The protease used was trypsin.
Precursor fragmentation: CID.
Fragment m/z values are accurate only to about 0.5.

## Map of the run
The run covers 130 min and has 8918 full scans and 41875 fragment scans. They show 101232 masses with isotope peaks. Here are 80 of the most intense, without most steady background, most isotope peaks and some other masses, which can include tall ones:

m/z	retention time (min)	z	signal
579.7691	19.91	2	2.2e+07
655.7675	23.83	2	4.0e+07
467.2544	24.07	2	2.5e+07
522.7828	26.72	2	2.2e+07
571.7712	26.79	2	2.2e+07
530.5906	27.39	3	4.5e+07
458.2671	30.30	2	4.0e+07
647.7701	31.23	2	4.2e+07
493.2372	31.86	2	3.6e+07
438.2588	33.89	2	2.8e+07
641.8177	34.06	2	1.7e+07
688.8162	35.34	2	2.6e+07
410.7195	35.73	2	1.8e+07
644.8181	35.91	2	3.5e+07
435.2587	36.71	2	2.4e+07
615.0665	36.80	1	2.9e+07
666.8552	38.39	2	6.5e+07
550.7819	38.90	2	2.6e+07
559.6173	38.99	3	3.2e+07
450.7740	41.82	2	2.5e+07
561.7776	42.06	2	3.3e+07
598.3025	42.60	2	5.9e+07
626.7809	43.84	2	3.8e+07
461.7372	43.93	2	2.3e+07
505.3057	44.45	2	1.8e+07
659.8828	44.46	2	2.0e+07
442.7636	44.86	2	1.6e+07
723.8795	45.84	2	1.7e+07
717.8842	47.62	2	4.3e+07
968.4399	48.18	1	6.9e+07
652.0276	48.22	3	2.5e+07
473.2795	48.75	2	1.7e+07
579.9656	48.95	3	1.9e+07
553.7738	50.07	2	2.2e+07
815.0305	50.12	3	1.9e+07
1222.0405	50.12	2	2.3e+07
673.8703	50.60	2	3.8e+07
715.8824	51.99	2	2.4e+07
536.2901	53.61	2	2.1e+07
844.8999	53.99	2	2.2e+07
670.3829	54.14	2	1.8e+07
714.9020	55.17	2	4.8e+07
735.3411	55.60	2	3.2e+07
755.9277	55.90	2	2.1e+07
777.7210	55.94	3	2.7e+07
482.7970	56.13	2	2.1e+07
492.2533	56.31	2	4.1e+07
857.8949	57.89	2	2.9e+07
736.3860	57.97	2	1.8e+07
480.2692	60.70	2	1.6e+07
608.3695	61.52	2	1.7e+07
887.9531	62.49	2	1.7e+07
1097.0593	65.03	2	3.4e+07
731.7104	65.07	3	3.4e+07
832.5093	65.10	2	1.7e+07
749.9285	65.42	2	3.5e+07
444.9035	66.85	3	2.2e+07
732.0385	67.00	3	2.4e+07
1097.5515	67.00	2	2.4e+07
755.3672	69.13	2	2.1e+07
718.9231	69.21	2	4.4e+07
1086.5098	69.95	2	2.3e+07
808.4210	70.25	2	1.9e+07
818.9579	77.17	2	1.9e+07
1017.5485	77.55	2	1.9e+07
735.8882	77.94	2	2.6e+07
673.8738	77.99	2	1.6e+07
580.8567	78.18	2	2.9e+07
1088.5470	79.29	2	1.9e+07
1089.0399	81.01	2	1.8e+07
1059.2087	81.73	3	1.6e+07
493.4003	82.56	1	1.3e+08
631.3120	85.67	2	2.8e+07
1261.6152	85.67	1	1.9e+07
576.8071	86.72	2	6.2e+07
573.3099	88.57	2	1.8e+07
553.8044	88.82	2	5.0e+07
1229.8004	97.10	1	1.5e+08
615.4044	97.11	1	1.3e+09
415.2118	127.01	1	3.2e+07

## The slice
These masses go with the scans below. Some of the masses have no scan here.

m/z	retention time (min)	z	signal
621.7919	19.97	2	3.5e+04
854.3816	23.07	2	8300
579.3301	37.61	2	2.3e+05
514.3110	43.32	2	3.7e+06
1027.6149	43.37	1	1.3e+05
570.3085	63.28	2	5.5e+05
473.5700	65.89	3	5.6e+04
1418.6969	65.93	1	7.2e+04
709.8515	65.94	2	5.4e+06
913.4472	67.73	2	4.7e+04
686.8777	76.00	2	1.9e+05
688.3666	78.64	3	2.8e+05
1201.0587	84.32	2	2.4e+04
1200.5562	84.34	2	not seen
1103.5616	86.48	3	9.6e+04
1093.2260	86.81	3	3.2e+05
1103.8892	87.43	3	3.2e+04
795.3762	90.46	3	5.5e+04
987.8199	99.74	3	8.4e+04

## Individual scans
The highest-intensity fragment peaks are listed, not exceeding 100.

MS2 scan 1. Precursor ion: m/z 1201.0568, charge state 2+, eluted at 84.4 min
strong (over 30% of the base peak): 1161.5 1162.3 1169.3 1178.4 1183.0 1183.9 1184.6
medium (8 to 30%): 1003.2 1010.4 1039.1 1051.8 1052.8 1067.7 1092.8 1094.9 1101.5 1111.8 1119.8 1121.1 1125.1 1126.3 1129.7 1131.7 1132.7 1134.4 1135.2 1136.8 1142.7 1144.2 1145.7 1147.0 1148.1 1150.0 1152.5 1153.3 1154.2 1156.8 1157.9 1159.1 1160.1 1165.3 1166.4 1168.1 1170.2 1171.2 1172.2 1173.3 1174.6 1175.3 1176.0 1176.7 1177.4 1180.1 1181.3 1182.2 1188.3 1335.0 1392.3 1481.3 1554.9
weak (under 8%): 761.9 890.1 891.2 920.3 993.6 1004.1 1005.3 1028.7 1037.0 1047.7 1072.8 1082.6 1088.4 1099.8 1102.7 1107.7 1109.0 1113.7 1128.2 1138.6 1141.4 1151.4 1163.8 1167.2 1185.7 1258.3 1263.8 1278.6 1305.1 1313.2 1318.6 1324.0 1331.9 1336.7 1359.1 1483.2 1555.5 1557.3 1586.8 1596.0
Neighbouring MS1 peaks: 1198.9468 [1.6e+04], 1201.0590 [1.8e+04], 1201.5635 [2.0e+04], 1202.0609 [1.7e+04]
Peak identities:
y11	1278.6
Proposed sequence: SLGSTGGMNVFAQM(ox)IEEADGLEK isolated at M+1, 15%; else SLGSTGGM(ox)NVFAQMIEEADGLEK isolated at M+1, 15%; else something unlisted, 70%
Too few site-determining ions to place the modification firmly.

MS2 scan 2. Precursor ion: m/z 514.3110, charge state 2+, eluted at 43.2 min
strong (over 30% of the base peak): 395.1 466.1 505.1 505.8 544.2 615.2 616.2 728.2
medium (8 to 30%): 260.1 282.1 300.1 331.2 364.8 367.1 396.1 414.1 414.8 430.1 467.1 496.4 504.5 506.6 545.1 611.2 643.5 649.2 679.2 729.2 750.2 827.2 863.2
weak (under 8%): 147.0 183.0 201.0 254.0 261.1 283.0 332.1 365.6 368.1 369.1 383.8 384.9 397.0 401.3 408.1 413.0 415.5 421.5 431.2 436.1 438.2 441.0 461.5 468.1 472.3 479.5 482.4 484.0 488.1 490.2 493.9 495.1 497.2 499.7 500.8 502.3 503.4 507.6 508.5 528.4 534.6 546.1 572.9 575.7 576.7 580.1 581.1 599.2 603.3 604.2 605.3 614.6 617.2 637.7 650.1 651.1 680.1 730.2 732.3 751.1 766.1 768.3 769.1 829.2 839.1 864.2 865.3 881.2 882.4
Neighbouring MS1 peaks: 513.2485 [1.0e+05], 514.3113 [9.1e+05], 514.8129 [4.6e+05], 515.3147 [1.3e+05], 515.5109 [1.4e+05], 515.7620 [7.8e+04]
Peak identities:
y1 +K	147.0
y2 +L	260.1
y3 +A	331.2
y4 +V	430.1
y5 +N	544.2
y6 +A	615.2
y7 +L	728.2
y7^2	364.8
y8 +V	827.2
y8^2	414.1
b2 +EA	201.0
b3 +V	300.1
b5 +LA	484.0
b8 +NVA	768.3
b2-H2O	183.0
b3-H2O	282.1
b4-H2O	395.1
b5-H2O	466.1
b6-H2O	580.1
b7-H2O	679.2
b8-H2O	750.2
prec-H2O^2	505.1
b4-H2O 13C	396.1
y4 13C	431.2
b5-H2O 13C	467.1
y5 13C	545.1
y6 13C	616.2
y7 13C	729.2
b8-H2O 13C	751.1
b8 13C	769.1
Proposed sequence: EAVLANVALK, 99%

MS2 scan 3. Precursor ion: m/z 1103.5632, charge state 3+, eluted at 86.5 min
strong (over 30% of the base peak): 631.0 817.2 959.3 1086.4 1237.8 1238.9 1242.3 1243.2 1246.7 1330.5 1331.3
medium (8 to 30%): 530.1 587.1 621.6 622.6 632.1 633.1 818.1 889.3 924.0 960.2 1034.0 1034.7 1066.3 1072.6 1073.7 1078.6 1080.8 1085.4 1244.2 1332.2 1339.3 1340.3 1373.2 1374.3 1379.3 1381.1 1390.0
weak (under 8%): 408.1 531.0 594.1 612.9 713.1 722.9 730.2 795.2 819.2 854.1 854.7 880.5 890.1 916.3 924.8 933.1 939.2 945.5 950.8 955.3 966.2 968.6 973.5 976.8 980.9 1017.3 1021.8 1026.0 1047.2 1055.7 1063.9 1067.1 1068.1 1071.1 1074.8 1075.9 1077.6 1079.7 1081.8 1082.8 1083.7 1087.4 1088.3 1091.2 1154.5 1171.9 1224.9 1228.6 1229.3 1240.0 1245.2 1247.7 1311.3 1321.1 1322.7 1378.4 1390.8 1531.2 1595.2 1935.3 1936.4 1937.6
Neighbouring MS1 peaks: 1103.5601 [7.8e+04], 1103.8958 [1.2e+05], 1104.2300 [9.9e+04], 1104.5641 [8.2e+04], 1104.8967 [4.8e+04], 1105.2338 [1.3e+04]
Peak identities:
y4	530.1
y5 +T	631.0
y6 +V	730.2
y7 +S	817.2
y8 +V	916.3
y9 +T	1017.3
y11 +PQ	1242.3
y11^2	621.6
y12 +M	1373.2
b7	795.2
b13	1378.4
b17^2	889.3
b20^2 +SAM	1034.0
b24^2	1246.7
b26^2 +SV	1339.3
b27^2 +T	1390.0
y6-NH3	713.1
b18-H2O^2	924.0
b19-H2O^2	959.3
b24-H2O^2	1237.8
b26-H2O^2	1330.5
b27-H2O^2	1381.1
y4 13C	531.0
y5 13C	632.1
y7 13C	818.1
y11 13C	1243.2
y12 13C	1374.3
Proposed sequence: LINEPVEGEGNLLSQLASAMPQTVSVTPEER, 90%

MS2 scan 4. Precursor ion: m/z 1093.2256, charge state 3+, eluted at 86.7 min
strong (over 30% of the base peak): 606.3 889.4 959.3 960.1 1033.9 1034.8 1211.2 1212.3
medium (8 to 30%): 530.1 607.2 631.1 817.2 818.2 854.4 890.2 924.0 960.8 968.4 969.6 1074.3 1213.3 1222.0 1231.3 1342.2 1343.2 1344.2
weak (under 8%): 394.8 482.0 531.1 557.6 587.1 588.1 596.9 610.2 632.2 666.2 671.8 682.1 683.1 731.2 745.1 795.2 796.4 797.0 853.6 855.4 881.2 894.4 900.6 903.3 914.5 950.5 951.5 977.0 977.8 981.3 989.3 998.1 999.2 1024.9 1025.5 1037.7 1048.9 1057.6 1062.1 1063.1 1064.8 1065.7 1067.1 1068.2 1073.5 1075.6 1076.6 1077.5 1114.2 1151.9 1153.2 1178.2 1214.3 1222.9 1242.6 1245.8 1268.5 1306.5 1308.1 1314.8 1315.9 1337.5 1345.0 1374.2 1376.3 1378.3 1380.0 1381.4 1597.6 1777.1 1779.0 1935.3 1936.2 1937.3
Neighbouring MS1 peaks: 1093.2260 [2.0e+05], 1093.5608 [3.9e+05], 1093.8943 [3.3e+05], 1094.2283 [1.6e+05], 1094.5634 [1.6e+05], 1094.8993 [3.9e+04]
Peak identities:
y4	530.1
y5 +T	631.1
y7 +SV	817.2
y10^2 +PTV	557.6
y11^2 +P	606.3
y18^2	950.5
y25^2	1306.5
b6	666.2
b7 +E	795.2
b9 +GE	981.3
b16^2	854.4
b17^2 +A	889.4
b19^2 +SA	968.4
b20^2 +M	1033.9
b24^2	1231.3
b18-H2O^2	924.0
b19-H2O^2	959.3
b20-H2O^2	1024.9
b24-H2O^2	1222.0
y4 13C	531.1
y5 13C	632.2
y7 13C	818.2
Proposed sequence: LINEPVEGEGNLLSQLASAMPPTVSVTPEER, 90%

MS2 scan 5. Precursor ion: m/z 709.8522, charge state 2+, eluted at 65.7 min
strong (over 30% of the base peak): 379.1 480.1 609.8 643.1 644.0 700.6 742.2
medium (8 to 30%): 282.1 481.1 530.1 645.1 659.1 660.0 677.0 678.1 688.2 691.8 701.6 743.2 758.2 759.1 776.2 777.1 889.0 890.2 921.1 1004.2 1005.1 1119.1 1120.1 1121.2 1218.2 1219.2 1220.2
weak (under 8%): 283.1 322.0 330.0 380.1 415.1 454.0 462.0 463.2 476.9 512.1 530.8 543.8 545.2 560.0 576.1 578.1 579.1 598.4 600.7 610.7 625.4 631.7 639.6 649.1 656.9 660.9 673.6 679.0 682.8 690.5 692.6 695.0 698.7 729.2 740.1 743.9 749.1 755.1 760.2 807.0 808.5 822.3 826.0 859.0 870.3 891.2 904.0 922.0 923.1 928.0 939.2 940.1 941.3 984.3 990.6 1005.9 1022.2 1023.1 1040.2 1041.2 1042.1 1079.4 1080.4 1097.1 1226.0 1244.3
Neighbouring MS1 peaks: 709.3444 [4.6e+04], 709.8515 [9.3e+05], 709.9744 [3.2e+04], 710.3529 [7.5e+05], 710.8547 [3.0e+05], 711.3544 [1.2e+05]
Peak identities:
y2 +FR	322.0
y3 +G	379.1
y4 +T	480.1
y5 +Y	643.1
y6 +V	742.2
y7 +F	889.0
y8 +D	1004.2
y9 +D	1119.1
y10 +V	1218.2
y10^2	609.8
b4	415.1
b5 +D	530.1
b6 +F	677.0
b7 +V	776.2
b8 +Y	939.2
b9 +T	1040.2
b11 +GF	1244.3
y4-H2O	462.0
b3-H2O	282.1
b5-H2O	512.1
b6-H2O	659.1
b7-H2O	758.2
b8-H2O	921.1
b9-H2O	1022.2
b10-H2O	1079.4
prec-H2O^2	700.6
y3 13C	380.1
y4 13C	481.1
y5 13C	644.0
b6 13C	678.1
b7 13C	777.1
y7 13C	890.2
b8-H2O 13C	922.0
b8 13C	940.1
y8 13C	1005.1
b9-H2O 13C	1023.1
b9 13C	1041.2
Proposed sequence: VTVDDFVYTGFR, 99%

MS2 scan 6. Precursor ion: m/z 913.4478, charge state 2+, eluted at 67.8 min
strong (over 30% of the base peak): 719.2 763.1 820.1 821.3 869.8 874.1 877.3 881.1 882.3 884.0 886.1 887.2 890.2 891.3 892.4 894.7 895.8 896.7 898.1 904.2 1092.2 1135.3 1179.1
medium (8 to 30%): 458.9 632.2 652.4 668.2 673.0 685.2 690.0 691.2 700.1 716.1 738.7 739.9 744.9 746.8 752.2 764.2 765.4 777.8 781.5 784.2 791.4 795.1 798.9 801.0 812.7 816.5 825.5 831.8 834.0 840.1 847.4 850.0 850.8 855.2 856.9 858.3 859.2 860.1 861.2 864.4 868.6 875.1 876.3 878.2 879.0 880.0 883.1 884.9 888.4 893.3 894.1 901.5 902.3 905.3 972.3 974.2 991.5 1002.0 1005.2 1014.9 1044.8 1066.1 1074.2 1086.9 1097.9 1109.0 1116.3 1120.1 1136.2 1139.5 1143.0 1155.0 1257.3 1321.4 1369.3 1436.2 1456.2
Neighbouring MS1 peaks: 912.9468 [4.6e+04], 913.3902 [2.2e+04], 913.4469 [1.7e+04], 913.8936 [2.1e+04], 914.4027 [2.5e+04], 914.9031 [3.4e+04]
Peak identities: no ion series assigned
Proposed sequence: unknown

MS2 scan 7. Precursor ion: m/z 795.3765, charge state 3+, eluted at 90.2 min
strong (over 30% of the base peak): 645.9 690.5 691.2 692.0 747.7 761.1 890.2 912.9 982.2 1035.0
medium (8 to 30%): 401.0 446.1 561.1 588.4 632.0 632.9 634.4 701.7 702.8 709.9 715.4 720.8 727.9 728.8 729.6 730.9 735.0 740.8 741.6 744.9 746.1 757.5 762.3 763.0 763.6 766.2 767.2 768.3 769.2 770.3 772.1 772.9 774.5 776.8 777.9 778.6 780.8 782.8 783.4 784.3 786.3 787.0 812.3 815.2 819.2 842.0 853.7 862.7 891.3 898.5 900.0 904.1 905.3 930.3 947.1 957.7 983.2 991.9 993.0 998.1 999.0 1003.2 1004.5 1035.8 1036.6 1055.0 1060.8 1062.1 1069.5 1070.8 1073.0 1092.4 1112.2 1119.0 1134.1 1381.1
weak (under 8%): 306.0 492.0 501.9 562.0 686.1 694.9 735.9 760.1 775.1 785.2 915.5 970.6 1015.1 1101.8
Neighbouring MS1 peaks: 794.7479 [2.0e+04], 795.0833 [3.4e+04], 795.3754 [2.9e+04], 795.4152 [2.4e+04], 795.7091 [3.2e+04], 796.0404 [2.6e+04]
Peak identities:
y5	561.1
y7 +EA	761.1
y8 +E	890.2
y9 +I	1003.2
y13^2	740.8
y16^2 +MNV	912.9
y21^2	1092.4
b15^2	747.7
b16^2 +E	812.3
y4 or b5	446.1
y11^2 or y6	632.0
b8 or b14^2	691.2
b21^2 or y20-H2O^2	1055.0
y5 13C	562.0
y7 13C	762.3
y8 13C	891.3
Proposed sequence: SLGSTGGMNVFAQMIEEADGLEK, 99%

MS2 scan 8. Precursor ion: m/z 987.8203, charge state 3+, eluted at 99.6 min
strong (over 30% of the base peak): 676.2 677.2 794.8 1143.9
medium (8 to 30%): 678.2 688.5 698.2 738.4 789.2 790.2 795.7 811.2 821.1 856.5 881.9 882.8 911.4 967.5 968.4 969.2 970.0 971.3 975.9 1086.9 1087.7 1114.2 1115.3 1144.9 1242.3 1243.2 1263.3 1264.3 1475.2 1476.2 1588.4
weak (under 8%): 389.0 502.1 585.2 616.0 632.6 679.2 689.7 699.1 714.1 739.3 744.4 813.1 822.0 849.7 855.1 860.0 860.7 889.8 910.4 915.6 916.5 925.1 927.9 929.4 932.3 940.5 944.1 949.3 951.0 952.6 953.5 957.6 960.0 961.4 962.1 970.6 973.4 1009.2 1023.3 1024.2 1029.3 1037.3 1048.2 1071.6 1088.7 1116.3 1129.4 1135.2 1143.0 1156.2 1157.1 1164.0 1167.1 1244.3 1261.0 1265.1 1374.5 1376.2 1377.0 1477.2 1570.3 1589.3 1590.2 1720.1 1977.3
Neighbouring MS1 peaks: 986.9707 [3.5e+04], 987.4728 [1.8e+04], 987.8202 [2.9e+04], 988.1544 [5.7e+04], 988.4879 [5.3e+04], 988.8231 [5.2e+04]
Peak identities:
y6	676.2
y7 +L	789.2
b7	821.1
b11	1263.3
b13^2 +LV	738.4
b14 +L	1588.4
b14^2	794.8
b18^2	1037.3
b19^2 +V	1086.9
b20^2 +L	1143.9
b23^2 +PGS	1264.3
y9-H2O	967.5
y6 13C	677.2
y7 13C	790.2
b7 13C	822.0
b14 13C	1589.3
Proposed sequence: TIC(cam)EDSDPMDVLVLMQEPVLPGSFLR, 90%

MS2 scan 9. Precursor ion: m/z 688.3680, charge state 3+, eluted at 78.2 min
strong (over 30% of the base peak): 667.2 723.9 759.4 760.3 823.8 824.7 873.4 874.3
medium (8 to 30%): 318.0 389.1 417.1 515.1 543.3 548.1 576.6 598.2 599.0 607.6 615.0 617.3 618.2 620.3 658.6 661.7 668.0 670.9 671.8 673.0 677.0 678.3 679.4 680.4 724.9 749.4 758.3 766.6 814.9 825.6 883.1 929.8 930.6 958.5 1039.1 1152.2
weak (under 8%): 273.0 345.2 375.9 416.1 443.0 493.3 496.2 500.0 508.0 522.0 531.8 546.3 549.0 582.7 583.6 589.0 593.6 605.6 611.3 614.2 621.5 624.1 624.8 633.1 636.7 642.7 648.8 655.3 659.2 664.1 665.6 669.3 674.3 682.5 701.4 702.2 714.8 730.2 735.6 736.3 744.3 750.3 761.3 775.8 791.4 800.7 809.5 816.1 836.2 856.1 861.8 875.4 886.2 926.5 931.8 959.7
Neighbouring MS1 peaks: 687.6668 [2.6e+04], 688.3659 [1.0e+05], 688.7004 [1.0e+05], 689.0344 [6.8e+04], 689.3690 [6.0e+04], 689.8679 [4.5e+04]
Peak identities:
y5	548.1
y10^2	543.3
y12^2 +M(ox)T	667.2
y13^2 +L	723.9
y14^2 +A	759.4
y15^2 +E	823.8
y16^2 +V	873.4
y17^2 +I	929.8
y18^2 +G	958.5
b3 +FGI	318.0
b4 +V	417.1
b6 +EA	617.3
b14^2	758.3
b14-H2O^2	749.4
a4	389.1
y5 13C	549.0
Proposed sequence: FGIVEALM(ox)TTVHSITATQK, 99%

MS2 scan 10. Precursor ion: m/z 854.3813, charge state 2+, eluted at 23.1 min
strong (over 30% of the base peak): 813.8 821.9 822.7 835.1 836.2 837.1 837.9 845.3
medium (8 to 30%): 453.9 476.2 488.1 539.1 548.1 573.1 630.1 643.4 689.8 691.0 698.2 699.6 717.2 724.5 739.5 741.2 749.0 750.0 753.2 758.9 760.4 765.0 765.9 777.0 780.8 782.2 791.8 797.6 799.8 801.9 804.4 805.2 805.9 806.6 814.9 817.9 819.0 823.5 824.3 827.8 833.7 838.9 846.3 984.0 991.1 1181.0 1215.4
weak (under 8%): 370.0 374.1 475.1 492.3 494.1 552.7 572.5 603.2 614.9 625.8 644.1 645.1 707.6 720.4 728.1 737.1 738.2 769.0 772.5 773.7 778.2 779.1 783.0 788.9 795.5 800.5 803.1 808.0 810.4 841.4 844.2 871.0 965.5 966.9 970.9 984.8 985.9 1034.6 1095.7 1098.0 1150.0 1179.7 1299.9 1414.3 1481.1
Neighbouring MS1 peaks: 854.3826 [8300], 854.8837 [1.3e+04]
Peak identities: no ion series assigned
Proposed sequence: not identified

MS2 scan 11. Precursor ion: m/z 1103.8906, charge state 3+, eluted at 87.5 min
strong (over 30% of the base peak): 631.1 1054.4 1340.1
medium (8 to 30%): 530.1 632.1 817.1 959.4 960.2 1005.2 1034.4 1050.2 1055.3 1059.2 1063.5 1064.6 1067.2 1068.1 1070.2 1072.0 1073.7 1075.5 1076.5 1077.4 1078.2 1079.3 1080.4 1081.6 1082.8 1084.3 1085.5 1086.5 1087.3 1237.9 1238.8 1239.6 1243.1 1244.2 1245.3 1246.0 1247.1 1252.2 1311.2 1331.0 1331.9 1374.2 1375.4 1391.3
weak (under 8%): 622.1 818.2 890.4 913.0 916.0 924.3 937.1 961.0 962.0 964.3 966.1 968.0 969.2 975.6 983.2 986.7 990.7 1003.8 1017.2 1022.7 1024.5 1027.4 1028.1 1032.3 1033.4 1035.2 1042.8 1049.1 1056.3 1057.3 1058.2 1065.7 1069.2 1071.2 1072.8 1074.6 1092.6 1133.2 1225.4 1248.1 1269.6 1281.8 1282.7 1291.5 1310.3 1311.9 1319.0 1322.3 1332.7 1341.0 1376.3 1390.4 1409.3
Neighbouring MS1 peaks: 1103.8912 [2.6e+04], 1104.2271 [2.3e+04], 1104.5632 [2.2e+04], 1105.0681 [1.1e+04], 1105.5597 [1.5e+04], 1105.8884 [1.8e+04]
Peak identities:
y4	530.1
y5 +T	631.1
y7 +SV	817.1
y9 +TV	1017.2
b20^2	1034.4
b24^2	1247.1
b26^2 +SV	1340.1
b9-H2O	964.3
b26-H2O^2	1331.0
y5 13C	632.1
y7 13C	818.2
Proposed sequence: LIN(deam)EPVEGEGNLLSQLASAMPQTVSVTPEER, 35%; else LINEPVEGEGN(deam)LLSQLASAMPQTVSVTPEER, 20%; else LINEPVEGEGNLLSQLASAMPQ(deam)TVSVTPEER, 10%; else LINEPVEGEGNLLSQ(deam)LASAMPQTVSVTPEER, 5%; else something unlisted, 30%
Too few site-determining ions to place the modification firmly.

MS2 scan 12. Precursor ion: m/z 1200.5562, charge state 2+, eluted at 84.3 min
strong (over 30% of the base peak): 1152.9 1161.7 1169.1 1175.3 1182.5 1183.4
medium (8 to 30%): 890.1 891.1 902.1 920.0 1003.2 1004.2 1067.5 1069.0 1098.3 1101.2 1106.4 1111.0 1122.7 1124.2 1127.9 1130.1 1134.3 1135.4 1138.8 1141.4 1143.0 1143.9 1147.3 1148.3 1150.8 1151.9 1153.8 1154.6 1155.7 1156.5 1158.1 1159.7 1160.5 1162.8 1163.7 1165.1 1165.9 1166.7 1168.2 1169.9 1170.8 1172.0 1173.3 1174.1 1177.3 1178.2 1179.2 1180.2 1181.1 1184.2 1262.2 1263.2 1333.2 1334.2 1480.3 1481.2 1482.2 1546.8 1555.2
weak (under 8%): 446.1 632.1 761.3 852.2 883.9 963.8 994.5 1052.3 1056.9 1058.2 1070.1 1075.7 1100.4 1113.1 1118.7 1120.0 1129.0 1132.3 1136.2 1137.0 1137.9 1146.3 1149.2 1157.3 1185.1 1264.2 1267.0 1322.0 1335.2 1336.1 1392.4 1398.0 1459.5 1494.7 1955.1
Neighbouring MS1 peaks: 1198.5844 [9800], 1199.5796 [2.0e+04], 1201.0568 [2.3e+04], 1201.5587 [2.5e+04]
Relative to scan 7, this peptide measures about 15.99 Da heavier. Shared peaks include that scan's y7, y8 and y9. Moved by the same mass, divided by the ion's charge: scan 7's y21^2 to 1100.4.
Peak identities:
y6	632.1
y7 +E	761.3
y8 +E	890.1
y9 +I	1003.2
y10 +M	1134.3
y11 +Q	1262.2
y12 +A	1333.2
y13 +F	1480.3
y21^2	1100.4
b10	920.0
b10-H2O	902.1
y8 13C	891.1
y11 13C	1263.2
y12 13C	1334.2
Proposed sequence: SLGSTGGM(ox)NVFAQMIEEADGLEK, 90%

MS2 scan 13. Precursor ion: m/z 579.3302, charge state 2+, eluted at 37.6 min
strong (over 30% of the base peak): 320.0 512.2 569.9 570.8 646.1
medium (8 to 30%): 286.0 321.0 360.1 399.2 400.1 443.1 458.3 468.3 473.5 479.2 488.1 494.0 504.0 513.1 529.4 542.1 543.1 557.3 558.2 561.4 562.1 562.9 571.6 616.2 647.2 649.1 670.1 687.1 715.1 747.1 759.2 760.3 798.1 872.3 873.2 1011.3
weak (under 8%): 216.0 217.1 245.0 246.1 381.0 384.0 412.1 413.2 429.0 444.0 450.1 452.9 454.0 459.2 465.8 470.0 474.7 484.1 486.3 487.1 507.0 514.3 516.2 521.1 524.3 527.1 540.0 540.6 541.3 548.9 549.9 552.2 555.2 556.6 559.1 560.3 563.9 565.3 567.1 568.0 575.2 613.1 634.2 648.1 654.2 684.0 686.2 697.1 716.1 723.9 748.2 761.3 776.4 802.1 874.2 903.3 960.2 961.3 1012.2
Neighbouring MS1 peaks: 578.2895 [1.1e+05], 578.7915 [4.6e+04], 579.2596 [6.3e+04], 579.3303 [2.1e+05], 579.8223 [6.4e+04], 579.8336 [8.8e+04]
Peak identities:
y3 +NVK	360.1
y4 +Q	488.1
y5 +S	575.2
y6 +A	646.1
y7 +L	759.2
y8 +L	872.3
b3 +DAV	286.0
b4 +L	399.2
b5 +L	512.2
b7 +AS	670.1
b8 +Q	798.1
b10 +NV	1011.3
y5-NH3	558.2
b4-H2O	381.0
b6-H2O	565.3
prec-H2O^2	569.9
b5 13C	513.1
y7 13C	760.3
y8 13C	873.2
b10 13C	1012.2
Proposed sequence: DAVLLASQNVK, 99%

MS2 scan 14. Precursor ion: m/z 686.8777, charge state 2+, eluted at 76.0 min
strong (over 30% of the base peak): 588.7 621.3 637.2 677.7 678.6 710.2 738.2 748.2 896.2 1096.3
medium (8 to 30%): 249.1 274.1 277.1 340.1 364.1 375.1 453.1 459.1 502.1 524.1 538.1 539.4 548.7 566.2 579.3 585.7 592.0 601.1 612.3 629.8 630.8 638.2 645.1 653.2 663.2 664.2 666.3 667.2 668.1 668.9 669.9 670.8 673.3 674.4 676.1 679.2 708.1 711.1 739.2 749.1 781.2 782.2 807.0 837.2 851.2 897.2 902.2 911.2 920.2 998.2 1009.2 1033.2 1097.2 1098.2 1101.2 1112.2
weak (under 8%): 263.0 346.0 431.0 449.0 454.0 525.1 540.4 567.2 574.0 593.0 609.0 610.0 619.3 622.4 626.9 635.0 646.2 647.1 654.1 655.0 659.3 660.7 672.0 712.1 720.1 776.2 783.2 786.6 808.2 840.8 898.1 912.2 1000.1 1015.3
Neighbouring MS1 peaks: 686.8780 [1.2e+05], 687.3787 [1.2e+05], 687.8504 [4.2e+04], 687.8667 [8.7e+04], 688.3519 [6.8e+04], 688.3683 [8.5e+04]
Peak identities:
y3 +HAL	340.1
y4 +I	453.1
y5 +I	566.2
y6 +A	637.2
y8 +GS	781.2
y9 +D	896.2
y10 +L	1009.2
y11 +S	1096.3
y11^2	548.7
b3 +LYS	364.1
b5 +LD	592.0
b9	920.2
b3-H2O	346.0
b4-H2O	459.1
b5-H2O	574.0
b9-H2O	902.2
b10-H2O	1015.3
a4	449.0
b12^2 or y12-H2O^2	621.3
prec-H2O^2	677.7
y4 13C	454.0
y5 13C	567.2
b5 13C	593.0
y6 13C	638.2
y8 13C	782.2
y9 13C	897.2
y11 13C	1097.2
Proposed sequence: LYSLDGSAIIHAL, 99%

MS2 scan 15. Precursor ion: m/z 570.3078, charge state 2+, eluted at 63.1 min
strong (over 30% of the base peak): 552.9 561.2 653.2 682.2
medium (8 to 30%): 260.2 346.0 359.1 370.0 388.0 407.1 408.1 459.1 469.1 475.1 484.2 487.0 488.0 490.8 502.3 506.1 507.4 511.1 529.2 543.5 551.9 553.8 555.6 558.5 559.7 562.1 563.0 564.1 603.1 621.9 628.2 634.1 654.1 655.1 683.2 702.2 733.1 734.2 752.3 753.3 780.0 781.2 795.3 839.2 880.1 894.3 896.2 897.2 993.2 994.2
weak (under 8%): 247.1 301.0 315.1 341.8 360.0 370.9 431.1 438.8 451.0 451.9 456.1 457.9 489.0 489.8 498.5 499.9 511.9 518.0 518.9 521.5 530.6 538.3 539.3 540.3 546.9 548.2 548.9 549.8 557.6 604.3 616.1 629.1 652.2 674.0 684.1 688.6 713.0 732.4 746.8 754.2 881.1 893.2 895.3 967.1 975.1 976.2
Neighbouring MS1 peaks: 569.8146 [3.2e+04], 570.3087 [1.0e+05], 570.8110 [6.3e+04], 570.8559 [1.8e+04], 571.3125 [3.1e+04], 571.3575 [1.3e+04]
Peak identities:
y3 +FIK	407.1
y4 +V	506.1
y5 +F	653.2
y6 +V	752.3
y7 +S	839.2
y8 +G	896.2
y9^2 +A	484.2
b4	301.0
b5 +S	388.0
b6 +V	487.0
b7 +F	634.1
b8 +V	733.1
b5-H2O	370.0
b6-H2O	469.1
b7-H2O	616.1
prec-H2O^2	561.2
y3 13C	408.1
y5 13C	654.1
y8 13C	897.2
Proposed sequence: GDAGSVFVFIK, 99%

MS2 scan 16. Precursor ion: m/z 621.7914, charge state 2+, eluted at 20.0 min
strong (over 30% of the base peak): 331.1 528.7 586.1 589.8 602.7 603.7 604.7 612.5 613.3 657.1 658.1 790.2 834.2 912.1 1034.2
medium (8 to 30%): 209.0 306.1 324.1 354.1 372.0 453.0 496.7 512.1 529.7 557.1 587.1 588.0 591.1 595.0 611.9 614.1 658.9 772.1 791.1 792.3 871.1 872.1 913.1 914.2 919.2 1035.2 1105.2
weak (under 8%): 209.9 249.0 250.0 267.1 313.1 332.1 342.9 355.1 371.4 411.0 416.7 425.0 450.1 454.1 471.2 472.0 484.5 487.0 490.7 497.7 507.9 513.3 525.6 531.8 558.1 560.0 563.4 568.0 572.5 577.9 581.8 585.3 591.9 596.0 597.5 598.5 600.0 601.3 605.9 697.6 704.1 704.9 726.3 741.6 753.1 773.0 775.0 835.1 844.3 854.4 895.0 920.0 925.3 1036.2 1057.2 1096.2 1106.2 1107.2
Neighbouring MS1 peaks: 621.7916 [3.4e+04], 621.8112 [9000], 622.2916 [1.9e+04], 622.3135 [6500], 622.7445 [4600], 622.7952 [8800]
Peak identities:
y3 +PSK	331.1
y5 +ND	560.0
y6 +P	657.1
y7 +D	772.1
y8 +V	871.1
y9 +Y	1034.2
y10 +A	1105.2
b2 +HA	209.0
b3 +Y	372.0
b4 +V	471.2
b5 +D	586.1
b8 +PND	912.1
b10 +PS	1096.2
y3-H2O	313.1
b3-H2O	354.1
b4-H2O	453.0
b5-H2O	568.0
prec-H2O^2	612.5
b3-H2O 13C	355.1
b4-H2O 13C	454.1
b5 13C	587.1
y6 13C	658.1
y7 13C	773.0
b8 13C	913.1
y9 13C	1035.2
y10 13C	1106.2
Proposed sequence: HAYVDPNDPSK, 99%

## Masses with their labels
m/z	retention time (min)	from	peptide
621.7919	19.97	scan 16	HAYVDPNDPSK
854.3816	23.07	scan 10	unassigned
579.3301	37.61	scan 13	DAVLLASQNVK
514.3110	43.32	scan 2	EAVLANVALK
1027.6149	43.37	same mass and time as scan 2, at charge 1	EAVLANVALK
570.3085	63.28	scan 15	GDAGSVFVFIK
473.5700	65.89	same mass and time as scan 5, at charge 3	VTVDDFVYTGFR
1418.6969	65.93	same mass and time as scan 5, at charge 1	VTVDDFVYTGFR
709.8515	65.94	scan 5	VTVDDFVYTGFR
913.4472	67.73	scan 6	unassigned
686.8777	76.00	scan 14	LYSLDGSAIIHAL
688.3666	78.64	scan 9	FGIVEALM(ox)TTVHSITATQK
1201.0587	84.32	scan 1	SLGSTGGMNVFAQM(ox)IEEADGLEK isolated at M+1 (only a guess)
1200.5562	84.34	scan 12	SLGSTGGM(ox)NVFAQMIEEADGLEK
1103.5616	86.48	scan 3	LINEPVEGEGNLLSQLASAMPQTVSVTPEER
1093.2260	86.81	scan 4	LINEPVEGEGNLLSQLASAMPPTVSVTPEER
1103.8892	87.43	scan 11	LIN(deam)EPVEGEGNLLSQLASAMPQTVSVTPEER (only a guess)
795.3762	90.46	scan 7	SLGSTGGMNVFAQMIEEADGLEK
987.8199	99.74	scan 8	TIC(cam)EDSDPMDVLVLMQEPVLPGSFLR